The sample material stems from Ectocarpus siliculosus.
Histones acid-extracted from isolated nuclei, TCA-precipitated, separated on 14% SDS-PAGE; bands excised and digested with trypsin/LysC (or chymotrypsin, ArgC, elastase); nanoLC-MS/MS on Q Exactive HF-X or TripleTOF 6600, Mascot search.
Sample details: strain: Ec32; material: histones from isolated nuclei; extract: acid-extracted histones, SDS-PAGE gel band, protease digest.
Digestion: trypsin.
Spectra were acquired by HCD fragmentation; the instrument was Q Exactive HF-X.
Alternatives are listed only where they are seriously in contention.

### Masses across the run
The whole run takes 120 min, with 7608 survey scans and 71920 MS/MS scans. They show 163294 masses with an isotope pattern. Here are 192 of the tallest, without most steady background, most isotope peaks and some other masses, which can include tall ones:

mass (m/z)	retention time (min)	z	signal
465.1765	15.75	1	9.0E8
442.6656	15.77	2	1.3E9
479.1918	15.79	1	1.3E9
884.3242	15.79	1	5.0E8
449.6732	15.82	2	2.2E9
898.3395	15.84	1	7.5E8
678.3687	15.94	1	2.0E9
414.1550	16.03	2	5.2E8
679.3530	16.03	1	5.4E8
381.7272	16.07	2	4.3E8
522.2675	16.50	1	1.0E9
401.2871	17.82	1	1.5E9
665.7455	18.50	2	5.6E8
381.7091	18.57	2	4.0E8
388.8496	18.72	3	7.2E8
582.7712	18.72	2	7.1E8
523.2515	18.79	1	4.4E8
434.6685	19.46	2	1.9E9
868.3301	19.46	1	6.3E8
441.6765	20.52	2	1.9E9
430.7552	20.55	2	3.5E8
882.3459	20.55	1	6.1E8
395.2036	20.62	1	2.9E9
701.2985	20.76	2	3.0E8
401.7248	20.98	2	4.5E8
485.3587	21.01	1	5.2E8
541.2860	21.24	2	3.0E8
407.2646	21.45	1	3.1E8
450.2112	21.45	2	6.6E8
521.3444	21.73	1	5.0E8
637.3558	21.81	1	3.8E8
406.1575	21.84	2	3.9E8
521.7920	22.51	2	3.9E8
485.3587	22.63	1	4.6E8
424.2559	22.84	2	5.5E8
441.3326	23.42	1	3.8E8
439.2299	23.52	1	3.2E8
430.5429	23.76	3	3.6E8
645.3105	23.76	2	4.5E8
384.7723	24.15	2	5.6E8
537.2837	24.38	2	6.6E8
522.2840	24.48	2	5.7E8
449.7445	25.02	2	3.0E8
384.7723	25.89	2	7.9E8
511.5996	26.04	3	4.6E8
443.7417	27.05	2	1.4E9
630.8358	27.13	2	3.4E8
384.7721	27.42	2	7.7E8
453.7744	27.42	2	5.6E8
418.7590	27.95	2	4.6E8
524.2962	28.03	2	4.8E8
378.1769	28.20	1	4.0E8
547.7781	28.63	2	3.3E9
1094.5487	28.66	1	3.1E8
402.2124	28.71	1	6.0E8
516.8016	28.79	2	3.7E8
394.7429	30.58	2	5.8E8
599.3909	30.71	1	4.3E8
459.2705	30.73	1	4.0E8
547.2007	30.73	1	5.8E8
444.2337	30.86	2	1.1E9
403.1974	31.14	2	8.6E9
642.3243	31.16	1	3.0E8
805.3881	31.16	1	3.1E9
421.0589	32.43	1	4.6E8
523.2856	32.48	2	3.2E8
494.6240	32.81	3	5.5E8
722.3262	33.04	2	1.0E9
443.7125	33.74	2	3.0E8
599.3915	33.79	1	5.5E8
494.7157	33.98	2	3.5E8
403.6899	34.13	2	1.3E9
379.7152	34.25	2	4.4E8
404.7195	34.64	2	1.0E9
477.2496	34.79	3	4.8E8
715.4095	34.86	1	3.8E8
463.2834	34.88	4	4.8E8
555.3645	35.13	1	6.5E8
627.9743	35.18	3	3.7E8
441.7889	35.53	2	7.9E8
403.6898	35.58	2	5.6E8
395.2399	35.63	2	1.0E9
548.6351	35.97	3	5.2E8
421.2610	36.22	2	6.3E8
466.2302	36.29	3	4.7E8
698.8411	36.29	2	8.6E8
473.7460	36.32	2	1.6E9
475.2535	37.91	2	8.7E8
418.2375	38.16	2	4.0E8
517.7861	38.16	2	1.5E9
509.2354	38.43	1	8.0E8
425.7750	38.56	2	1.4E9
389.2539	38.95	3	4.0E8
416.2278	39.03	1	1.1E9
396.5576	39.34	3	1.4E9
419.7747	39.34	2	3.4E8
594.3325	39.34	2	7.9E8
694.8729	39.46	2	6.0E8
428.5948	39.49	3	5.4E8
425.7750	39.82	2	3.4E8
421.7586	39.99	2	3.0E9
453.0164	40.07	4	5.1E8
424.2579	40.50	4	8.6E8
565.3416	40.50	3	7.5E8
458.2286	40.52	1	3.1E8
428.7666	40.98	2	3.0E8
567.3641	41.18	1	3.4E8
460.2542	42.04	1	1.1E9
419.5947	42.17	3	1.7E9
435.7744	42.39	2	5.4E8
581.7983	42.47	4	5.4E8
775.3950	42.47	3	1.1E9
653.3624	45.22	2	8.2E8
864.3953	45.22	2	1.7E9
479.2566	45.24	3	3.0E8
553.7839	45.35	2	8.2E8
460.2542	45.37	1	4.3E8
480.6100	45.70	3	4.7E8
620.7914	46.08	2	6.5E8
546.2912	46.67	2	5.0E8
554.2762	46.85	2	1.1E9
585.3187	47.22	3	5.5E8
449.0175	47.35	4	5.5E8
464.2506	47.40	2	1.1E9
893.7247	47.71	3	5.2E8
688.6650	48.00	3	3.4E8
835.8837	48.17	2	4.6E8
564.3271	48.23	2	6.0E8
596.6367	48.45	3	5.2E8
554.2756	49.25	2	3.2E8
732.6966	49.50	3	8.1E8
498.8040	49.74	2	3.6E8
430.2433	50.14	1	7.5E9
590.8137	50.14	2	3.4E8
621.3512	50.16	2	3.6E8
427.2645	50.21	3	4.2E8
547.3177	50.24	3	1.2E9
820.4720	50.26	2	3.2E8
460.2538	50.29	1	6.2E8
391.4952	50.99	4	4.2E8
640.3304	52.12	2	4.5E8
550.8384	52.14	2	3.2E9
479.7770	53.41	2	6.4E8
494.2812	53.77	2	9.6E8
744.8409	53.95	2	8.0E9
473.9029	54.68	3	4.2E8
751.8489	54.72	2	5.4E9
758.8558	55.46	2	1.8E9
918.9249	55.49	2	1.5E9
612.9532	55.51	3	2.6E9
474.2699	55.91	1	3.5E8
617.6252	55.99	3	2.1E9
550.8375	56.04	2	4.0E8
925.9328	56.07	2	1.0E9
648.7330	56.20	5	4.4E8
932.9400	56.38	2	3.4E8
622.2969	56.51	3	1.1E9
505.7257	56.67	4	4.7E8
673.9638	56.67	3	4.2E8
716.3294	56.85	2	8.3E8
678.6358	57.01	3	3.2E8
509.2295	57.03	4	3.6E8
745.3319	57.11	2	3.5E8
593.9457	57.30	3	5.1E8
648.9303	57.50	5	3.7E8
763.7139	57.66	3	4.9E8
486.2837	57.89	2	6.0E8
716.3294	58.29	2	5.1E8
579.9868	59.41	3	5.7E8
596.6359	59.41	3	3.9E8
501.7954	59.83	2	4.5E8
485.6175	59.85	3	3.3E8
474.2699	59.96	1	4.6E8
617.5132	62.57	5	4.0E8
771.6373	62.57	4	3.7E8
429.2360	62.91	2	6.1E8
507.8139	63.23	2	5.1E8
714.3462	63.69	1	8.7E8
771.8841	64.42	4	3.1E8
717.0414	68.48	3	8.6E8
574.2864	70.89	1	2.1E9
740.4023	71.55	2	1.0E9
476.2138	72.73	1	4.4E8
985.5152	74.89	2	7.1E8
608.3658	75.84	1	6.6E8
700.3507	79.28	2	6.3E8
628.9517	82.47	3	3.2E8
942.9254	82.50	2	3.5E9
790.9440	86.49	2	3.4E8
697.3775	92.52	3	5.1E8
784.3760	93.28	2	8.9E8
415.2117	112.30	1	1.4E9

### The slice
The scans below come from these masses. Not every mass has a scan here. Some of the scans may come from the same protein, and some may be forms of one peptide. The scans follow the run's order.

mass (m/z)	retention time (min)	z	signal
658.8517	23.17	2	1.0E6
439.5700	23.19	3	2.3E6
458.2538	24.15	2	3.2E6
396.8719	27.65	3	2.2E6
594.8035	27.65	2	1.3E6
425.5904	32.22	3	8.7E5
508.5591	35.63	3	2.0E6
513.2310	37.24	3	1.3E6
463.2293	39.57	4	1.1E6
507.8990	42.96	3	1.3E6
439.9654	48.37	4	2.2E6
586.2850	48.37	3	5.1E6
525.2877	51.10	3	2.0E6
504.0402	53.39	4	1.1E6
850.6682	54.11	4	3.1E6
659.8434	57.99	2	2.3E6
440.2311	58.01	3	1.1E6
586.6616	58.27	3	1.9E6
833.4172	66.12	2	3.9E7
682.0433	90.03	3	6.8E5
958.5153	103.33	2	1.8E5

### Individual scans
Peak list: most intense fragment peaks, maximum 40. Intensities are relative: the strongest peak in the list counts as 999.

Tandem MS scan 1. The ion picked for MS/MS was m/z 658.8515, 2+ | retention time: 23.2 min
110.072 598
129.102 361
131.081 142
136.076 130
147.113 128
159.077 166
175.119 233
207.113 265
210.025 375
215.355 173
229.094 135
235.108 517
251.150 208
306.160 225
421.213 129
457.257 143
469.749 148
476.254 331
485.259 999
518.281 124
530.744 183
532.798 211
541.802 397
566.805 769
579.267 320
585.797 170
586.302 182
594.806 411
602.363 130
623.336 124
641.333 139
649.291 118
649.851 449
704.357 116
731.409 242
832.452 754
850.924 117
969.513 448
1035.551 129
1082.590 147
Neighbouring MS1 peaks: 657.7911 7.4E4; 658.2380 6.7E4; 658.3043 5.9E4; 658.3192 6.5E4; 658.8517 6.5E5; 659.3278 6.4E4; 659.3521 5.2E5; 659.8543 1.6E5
Assignments: y1 147.11, y5 602.36, y6 731.41, y7 832.45, y8 969.51, y9 1082.59, y9(2+) 541.80, y10(2+) 623.34, b2 235.11, b4 485.26, b5 586.30, b10(2+) 585.80, y1-18 129.10, y8-18(2+) 476.25, y9-18(2+) 532.80, a2 207.11, a4 457.26, parent-18(2+) 649.85, int(LH) 251.15, imm. H 110.07, imm. Y 136.08
Suggested sequence: AYLHTEEAVRK
Certainty: very high
Next best: -

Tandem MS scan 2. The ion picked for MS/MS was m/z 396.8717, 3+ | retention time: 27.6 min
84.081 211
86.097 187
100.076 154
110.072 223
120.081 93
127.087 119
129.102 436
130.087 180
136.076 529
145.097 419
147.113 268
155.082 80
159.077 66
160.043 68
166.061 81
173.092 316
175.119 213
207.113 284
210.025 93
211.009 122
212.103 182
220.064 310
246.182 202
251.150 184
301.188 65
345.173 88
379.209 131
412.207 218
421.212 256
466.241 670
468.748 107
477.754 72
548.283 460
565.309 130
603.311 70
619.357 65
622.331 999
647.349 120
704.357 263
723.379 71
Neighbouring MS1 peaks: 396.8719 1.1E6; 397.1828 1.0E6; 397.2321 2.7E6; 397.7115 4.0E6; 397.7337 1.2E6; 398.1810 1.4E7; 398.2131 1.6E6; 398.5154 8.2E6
Relative to scan 1, this peptide measures about 128.10 Da lighter. Moved by the same mass, divided by the ion's charge: that scan's y6 to 603.31 (y5 here), y7 to 704.36 (y6 here), y9(2+) to 477.75 (y8(2+) here).
Assignments: y1 175.12, y5 603.31, y6 704.36, y7(2+) 421.21, y8(2+) 477.75, y7-18(2+) 412.21, y8-18(2+) 468.75, a2 207.11, imm. L/I 86.10, imm. H 110.07, imm. Y 136.08
Suggested sequence: AYLHTEEAVR
Certainty: very high
Next best: -

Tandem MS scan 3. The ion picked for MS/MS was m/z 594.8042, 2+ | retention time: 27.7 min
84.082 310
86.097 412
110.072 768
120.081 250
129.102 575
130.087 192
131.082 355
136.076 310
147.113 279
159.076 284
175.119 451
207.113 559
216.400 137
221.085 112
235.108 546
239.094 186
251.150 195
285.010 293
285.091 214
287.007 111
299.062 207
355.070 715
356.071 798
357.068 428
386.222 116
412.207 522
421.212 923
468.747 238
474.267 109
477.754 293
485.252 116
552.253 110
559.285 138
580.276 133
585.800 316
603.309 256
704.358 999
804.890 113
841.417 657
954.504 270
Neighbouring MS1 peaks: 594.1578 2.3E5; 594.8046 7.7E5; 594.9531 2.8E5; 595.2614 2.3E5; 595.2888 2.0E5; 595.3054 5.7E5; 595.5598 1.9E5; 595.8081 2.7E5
Same neutral mass as scan 2, in a different charge state and at about the same time. Shared peaks include scan 2's y1, y5, y6, y7(2+) and y8(2+).
Assignments: y1 175.12, y4 474.27, y5 603.31, y6 704.36, y7 841.42, y7(2+) 421.21, y8 954.50, y8(2+) 477.75, y9(2+) 559.29, b2 235.11, b4 485.25, y7-18(2+) 412.21, y8-18(2+) 468.75, a2 207.11, parent-18(2+) 585.80, int(LH) 251.15, imm. L/I 86.10, imm. H 110.07, imm. Y 136.08
Suggested sequence: AYLHTEEAVR
Certainty: very high
Next best: -

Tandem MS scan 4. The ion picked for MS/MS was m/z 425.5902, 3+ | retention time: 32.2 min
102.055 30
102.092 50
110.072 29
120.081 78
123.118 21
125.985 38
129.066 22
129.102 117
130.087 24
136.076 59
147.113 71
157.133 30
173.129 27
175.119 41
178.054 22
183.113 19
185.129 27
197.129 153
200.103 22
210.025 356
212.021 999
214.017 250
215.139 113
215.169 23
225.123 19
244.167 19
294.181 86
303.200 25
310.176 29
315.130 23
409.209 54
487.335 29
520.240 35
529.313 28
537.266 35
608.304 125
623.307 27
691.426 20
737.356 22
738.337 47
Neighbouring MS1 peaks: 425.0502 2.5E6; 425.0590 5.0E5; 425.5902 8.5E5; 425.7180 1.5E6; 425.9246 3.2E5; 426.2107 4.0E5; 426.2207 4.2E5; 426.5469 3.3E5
Assignments: y1 175.12, y4 487.34, y4(2+) 244.17, y6 691.43, y10-18(2+) 529.31, b2-17 183.11, imm. E 102.06, imm. F 120.08
Suggested sequence: KALAAEGFAIKR
Certainty: high
Next best: -

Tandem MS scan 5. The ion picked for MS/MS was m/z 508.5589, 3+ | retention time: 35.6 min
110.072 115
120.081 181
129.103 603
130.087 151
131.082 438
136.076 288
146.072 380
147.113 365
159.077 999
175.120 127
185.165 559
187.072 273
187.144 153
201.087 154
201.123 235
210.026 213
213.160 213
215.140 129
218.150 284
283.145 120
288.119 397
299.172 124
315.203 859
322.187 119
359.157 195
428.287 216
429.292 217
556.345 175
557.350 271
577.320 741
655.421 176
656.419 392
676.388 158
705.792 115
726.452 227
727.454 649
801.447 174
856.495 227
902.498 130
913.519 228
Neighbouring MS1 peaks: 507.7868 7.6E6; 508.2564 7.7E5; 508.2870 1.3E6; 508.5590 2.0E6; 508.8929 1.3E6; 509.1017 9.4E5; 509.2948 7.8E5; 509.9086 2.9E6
Assignments: y1 147.11, y2(2+) 131.08, y11(2+) 705.79, y1-18 129.10, y1-17 130.09, a2 201.12, imm. H 110.07, imm. F 120.08
Suggested sequence: LDC(+57.02)DSHQFLM(+15.99)NK
Certainty: high
Next best: -

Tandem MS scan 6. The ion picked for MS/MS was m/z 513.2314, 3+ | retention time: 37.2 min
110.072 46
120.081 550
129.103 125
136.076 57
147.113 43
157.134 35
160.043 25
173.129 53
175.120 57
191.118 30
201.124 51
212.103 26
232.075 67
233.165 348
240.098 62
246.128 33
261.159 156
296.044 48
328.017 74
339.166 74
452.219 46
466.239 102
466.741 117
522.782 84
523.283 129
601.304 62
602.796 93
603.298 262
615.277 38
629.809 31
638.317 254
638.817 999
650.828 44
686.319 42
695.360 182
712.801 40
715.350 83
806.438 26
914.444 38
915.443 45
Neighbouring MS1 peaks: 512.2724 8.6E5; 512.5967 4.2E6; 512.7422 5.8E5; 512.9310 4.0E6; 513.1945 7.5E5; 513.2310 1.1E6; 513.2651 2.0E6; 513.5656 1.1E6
Assignments: y1 147.11, y2 261.16, y11(2+) 712.80, y1-18 129.10, a2 201.12, imm. H 110.07, imm. F 120.08
Suggested sequence: LDC(+71.04)DSHQFLM(+15.99)NK
Certainty: very low
Next best: -

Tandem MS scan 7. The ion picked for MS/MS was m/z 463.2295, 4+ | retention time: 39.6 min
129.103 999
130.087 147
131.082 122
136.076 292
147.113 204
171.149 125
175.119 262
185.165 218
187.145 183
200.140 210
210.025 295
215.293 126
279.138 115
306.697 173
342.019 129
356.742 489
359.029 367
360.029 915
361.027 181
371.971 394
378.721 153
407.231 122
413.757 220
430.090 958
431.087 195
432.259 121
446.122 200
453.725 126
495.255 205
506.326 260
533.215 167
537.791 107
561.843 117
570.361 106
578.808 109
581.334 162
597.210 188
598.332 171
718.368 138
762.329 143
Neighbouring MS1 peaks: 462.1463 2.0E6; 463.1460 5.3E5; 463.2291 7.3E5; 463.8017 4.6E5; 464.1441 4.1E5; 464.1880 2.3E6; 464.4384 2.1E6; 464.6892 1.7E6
Assignments: y1 147.11, y2(2+) 131.08, y12(2+) 762.33, y1-18 129.10, y1-17 130.09, a2 171.15
Suggested sequence: VVKLDC(+57.02)DSHQFLM(+15.99)NK
Certainty: low
Next best: -

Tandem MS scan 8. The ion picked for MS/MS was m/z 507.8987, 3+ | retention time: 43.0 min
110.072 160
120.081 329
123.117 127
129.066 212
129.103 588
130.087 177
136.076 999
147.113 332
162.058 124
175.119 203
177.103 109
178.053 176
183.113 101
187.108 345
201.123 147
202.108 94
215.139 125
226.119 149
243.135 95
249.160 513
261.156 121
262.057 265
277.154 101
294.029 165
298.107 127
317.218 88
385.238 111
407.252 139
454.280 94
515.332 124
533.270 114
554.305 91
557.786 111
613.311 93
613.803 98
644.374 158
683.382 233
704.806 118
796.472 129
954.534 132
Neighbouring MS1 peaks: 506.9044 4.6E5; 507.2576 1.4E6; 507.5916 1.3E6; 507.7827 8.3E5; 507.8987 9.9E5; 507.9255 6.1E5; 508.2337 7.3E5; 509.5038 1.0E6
Assignments: y1 147.11, y2 261.16, y11(2+) 704.81, y1-18 129.10, y1-17 130.09, a2 201.12, imm. H 110.07, imm. F 120.08
Suggested sequence: LDC(+71.04)DSHQFLMNK
Certainty: very low
Next best: -

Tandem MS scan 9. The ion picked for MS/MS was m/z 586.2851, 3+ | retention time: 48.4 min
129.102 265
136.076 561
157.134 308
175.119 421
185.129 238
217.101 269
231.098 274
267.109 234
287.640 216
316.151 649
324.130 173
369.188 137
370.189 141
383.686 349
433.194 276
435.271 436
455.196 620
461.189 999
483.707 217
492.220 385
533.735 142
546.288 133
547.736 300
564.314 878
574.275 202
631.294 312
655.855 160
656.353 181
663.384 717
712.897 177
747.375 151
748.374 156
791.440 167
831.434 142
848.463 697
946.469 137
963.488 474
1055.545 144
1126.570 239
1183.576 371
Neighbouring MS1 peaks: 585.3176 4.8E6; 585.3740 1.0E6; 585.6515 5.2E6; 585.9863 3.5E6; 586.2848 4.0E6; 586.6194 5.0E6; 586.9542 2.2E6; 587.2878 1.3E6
Assignments: y1 175.12, y3 435.27, y4 564.31, y5 663.38, y6 791.44, y7 848.46, y8 963.49, y10 1183.58, b2 267.11, b3 324.13, b4 461.19, b4(2+) 231.10, b5 574.28, b5(2+) 287.64, b6 631.29, b6(2+) 316.15, b8(2+) 455.20, b9(2+) 483.71, b10(2+) 547.74, y7-17 831.43, y8-17 946.47, a4 433.19, imm. Y 136.08
Suggested sequence: HEGHLGYDGQVEFLR
Certainty: very high
Next best: -

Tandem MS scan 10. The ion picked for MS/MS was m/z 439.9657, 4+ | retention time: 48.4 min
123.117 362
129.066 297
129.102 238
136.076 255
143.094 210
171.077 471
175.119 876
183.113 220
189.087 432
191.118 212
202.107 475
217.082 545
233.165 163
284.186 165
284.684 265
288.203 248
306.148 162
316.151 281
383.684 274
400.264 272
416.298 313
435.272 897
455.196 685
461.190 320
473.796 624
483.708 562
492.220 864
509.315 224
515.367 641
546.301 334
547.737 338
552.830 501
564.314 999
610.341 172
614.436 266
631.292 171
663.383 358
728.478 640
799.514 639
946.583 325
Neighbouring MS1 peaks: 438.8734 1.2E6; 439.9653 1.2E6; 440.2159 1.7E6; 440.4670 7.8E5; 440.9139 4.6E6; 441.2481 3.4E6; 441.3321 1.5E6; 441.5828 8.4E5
Same neutral mass as scan 9, at another charge and at about the same time. The peaks in common include scan 9's b6(2+), b8(2+), b9(2+), b10(2+), y1, y3, y4 and y5.
Assignments: y1 175.12, y2 288.20, y3 435.27, y4 564.31, y5 663.38, b4 461.19, b6 631.29, b6(2+) 316.15, b8(2+) 455.20, b9(2+) 483.71, b10(2+) 547.74, y4-18 546.30, imm. Y 136.08
Suggested sequence: HEGHLGYDGQVEFLR
Certainty: very high
Next best: -
Likely co-fragmented peptide: TDSAFANVVLKR, 3+, precursor 440.91. Ions: b2 217.08, y3 416.30, y4 515.37, y5 614.44, y6 728.48, y7 799.51, y8 946.58

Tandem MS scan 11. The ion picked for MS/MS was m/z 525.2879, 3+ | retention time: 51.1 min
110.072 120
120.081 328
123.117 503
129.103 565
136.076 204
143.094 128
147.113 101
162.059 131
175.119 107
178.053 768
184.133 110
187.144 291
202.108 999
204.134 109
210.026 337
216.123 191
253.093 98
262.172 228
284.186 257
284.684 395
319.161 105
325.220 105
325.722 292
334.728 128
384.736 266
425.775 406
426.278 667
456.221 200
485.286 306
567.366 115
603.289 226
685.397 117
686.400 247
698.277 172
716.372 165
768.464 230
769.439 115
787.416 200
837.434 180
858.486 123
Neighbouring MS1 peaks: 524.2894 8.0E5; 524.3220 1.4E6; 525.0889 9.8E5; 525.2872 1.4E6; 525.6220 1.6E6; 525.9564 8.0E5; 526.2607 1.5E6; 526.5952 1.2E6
Assignments: y1 147.11, y2 204.13, y3 319.16, y4 456.22, y5 603.29, y6 716.37, y7 787.42, b5(2+) 262.17, b6 686.40, b8 858.49, y1-18 129.10, b2-17(2+) 120.08, b7-18 769.44, imm. H 110.07, imm. Y 136.08
Suggested sequence: VRGLPYTALFHDGK
Certainty: very high
Next best: -

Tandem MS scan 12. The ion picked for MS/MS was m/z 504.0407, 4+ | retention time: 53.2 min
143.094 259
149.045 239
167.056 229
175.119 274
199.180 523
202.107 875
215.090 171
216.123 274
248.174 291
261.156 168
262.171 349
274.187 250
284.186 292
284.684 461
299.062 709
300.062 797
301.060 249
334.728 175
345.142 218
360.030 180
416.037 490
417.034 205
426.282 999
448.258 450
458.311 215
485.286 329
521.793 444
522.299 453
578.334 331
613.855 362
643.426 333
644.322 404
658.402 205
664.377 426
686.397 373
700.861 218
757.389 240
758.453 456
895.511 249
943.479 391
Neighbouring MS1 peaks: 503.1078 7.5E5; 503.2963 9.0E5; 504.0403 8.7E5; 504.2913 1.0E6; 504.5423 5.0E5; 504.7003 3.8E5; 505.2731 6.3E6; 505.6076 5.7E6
Compared with scan 11, this peptide measures about 439.29 Da heavier. Recurring here: scan 11's b5(2+) and b6. Shifted by that mass: that scan's y2 to 643.43 (y6 here), y3 to 758.45 (y7 here), y4 to 895.51 (y8 here).
Assignments: y1 175.12, y4 458.31, y6 643.43, y7 758.45, y8 895.51, y8(2+) 448.26, y9(2+) 521.79, y10(2+) 578.33, y11(2+) 613.86, y12(2+) 664.38, b4 426.28, b5(2+) 262.17, b6 686.40, a6 658.40, y9(2+) isotope 522.30
Suggested sequence: VRGLPYTALFHDGKVIAR
Certainty: very high
Next best: -

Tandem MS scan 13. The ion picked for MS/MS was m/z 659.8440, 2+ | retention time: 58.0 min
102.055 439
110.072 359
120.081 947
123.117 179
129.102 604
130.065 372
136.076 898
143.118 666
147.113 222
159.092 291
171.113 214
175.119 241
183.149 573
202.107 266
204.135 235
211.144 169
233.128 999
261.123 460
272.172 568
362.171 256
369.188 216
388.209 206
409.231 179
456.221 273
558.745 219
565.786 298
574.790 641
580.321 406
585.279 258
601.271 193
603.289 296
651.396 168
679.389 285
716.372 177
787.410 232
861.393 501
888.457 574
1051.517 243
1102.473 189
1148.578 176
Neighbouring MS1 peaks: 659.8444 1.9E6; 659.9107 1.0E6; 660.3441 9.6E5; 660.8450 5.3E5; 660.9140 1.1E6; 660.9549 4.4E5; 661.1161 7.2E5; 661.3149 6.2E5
Compared with scan 11, the neutral mass is about 255.17 Da lighter. The peaks in common include that scan's y1, y2, y4, y5, y6 and y7.
Assignments: y1 147.11, y2 204.14, y4 456.22, y5 603.29, y6 716.37, y7 787.41, y8 888.46, y9 1051.52, y10 1148.58, y10(2+) 574.79, b2 171.11, y1-18 129.10, y5-18 585.28, y10-18(2+) 565.79, a2 143.12, int(LP-28) 183.15, int(LP) 211.14, int(PY-28) 233.13, int(PY) 261.12, int(PYT) 362.17, imm. H 110.07, imm. F 120.08, imm. Y 136.08
Suggested sequence: GLPYTALFHDGK
Certainty: very high
Next best: -

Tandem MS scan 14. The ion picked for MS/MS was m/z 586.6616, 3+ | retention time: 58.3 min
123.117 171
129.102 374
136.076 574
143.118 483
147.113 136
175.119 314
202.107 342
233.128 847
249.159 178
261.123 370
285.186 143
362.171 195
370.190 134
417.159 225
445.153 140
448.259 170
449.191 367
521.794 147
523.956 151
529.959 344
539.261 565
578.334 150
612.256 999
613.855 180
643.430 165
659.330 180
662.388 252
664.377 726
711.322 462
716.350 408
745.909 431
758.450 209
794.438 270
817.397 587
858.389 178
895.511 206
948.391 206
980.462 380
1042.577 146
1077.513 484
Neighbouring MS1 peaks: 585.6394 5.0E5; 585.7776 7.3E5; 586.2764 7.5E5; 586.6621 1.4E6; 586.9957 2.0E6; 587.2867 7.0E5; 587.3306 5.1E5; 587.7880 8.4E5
Against scan 12, this peptide measures about 255.17 Da lighter. Shared peaks include scan 12's y6, y7, y8, y8(2+), y9(2+), y10(2+), y11(2+) and y12(2+).
Assignments: y1 175.12, y6 643.43, y7 758.45, y8 895.51, y8(2+) 448.26, y9 1042.58, y9(2+) 521.79, y10(2+) 578.33, y11(2+) 613.86, y12(2+) 664.38, y13(2+) 745.91, y14(2+) 794.44, y14(3+) 529.96, a2 143.12, int(PYT) 362.17, imm. Y 136.08
Suggested sequence: GLPYTALFHDGKVIAR
Certainty: very high
Next best: -

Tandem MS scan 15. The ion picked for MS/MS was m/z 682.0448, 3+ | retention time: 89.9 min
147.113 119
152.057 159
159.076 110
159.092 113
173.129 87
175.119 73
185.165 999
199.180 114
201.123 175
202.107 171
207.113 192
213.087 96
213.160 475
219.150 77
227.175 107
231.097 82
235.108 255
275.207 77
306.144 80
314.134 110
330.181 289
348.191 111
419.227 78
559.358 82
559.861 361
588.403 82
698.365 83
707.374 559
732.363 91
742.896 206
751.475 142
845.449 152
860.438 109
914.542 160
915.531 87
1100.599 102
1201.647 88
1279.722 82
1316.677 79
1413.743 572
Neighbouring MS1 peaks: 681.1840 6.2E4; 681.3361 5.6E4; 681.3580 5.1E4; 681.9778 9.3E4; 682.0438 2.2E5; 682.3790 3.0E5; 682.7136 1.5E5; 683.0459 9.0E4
Assignments: y1 147.11, y2 275.21, y5 588.40, y6 751.48, y7 914.54, y8 1100.60, y9 1201.65, y10 1316.68, y11 1413.74, y11(2+) 707.37, y12(2+) 742.90, b2 213.16, y11-18(2+) 698.37, a2 185.17, int(LS-28) 173.13, int(IL-28) 199.18, int(LS) 201.12, int(SF-28) 207.11, int(PD) 213.09, int(IL) 227.18, int(SF) 235.11, int(SFA) 306.14, int(PDT) 314.13, int(LSF-18) 330.18, int(LSF) 348.19, int(LSFA) 419.23, imm. W 159.09
Suggested sequence: VILSFAPDTWYYSLLKK
Certainty: very high
Next best: -

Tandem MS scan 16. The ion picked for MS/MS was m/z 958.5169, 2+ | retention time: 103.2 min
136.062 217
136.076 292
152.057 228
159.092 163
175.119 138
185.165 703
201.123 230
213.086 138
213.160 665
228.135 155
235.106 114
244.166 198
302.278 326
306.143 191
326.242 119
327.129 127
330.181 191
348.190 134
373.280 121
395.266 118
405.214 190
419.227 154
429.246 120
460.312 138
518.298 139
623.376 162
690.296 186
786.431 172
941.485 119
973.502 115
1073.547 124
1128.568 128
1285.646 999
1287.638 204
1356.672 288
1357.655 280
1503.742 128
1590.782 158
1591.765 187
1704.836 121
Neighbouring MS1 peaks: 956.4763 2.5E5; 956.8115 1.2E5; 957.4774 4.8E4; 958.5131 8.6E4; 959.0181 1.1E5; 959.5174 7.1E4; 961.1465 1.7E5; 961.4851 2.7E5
Against scan 15, the neutral mass is about 128.09 Da lighter. Shared peaks include that scan's b2. Moved by the same mass: scan 15's y5 to 460.31 (y4 here), y6 to 623.38 (y5 here), y7 to 786.43 (y6 here), y9 to 1073.55 (y8 here), y11 to 1285.65 (y10 here).
Assignments: y3 373.28, y4 460.31, y5 623.38, y6 786.43, y8 1073.55, y10 1285.65, y11 1356.67, y12 1503.74, y13 1590.78, b2 213.16, b3 326.24, b4-18 395.27, a2 185.17, int(LS) 201.12, int(PD) 213.09, int(SF) 235.11, int(SFA) 306.14, int(LSF-18) 330.18, int(LSF) 348.19, int(LSFA) 419.23, imm. Y 136.08, imm. W 159.09
Suggested sequence: VILSFAPDTWYYSLLK
Certainty: very high
Next best: -

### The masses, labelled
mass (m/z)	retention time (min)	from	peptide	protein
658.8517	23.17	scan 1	AYLHTEEAVRK	PPMT
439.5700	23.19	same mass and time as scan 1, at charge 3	AYLHTEEAVRK	PPMT
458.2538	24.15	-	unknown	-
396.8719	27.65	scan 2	AYLHTEEAVR	PPMT
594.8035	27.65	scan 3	AYLHTEEAVR	PPMT
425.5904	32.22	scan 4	KALAAEGFAIKR	PPMT
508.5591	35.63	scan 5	LDC(+57.02)DSHQFLM(+15.99)NK	Thioredoxin-like protein (D7FVS1)
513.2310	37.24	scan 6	LDC(+71.04)DSHQFLM(+15.99)NK (only a guess)	Thioredoxin-like protein (D7FVS1), if the peptide is right
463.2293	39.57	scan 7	VVKLDC(+57.02)DSHQFLM(+15.99)NK (uncertain)	Thioredoxin-like protein (D7FVS1), if the peptide is right
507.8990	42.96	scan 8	LDC(+71.04)DSHQFLMNK (only a guess)	Thioredoxin-like protein (D7FVS1), if the peptide is right
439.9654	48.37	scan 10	HEGHLGYDGQVEFLR	Thioredoxin-like protein (D7FVS1)
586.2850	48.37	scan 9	HEGHLGYDGQVEFLR	Thioredoxin-like protein (D7FVS1)
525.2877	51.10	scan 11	VRGLPYTALFHDGK	Thioredoxin-like protein (D7FVS1)
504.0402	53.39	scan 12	VRGLPYTALFHDGKVIAR	Thioredoxin-like protein (D7FVS1)
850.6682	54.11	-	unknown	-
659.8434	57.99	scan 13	GLPYTALFHDGK	Thioredoxin-like protein (D7FVS1)
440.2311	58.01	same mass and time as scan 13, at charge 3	GLPYTALFHDGK	Thioredoxin-like protein (D7FVS1)
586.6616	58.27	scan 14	GLPYTALFHDGKVIAR	Thioredoxin-like protein (D7FVS1)
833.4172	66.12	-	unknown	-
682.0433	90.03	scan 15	VILSFAPDTWYYSLLKK	PPMT
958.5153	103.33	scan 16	VILSFAPDTWYYSLLK	PPMT

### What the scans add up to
- Scans 1, 2, 3, 4, 15 and 16: 5 peptides of Magnesium-protoporphyrin IX methyltransferase, putative chloroplast (PPMT, D7FQ20). These scans cover residues 221-237 and 251-272 of its 291 residues.
- Scans 5, 9, 10, 11, 12, 13 and 14: 6 peptides of Thioredoxin-like protein (Esi_0298_0021, D7FVS1). These scans cover residues 107-118 and 121-153 of its 159 residues. Scans 6, 7 and 8 may belong here too.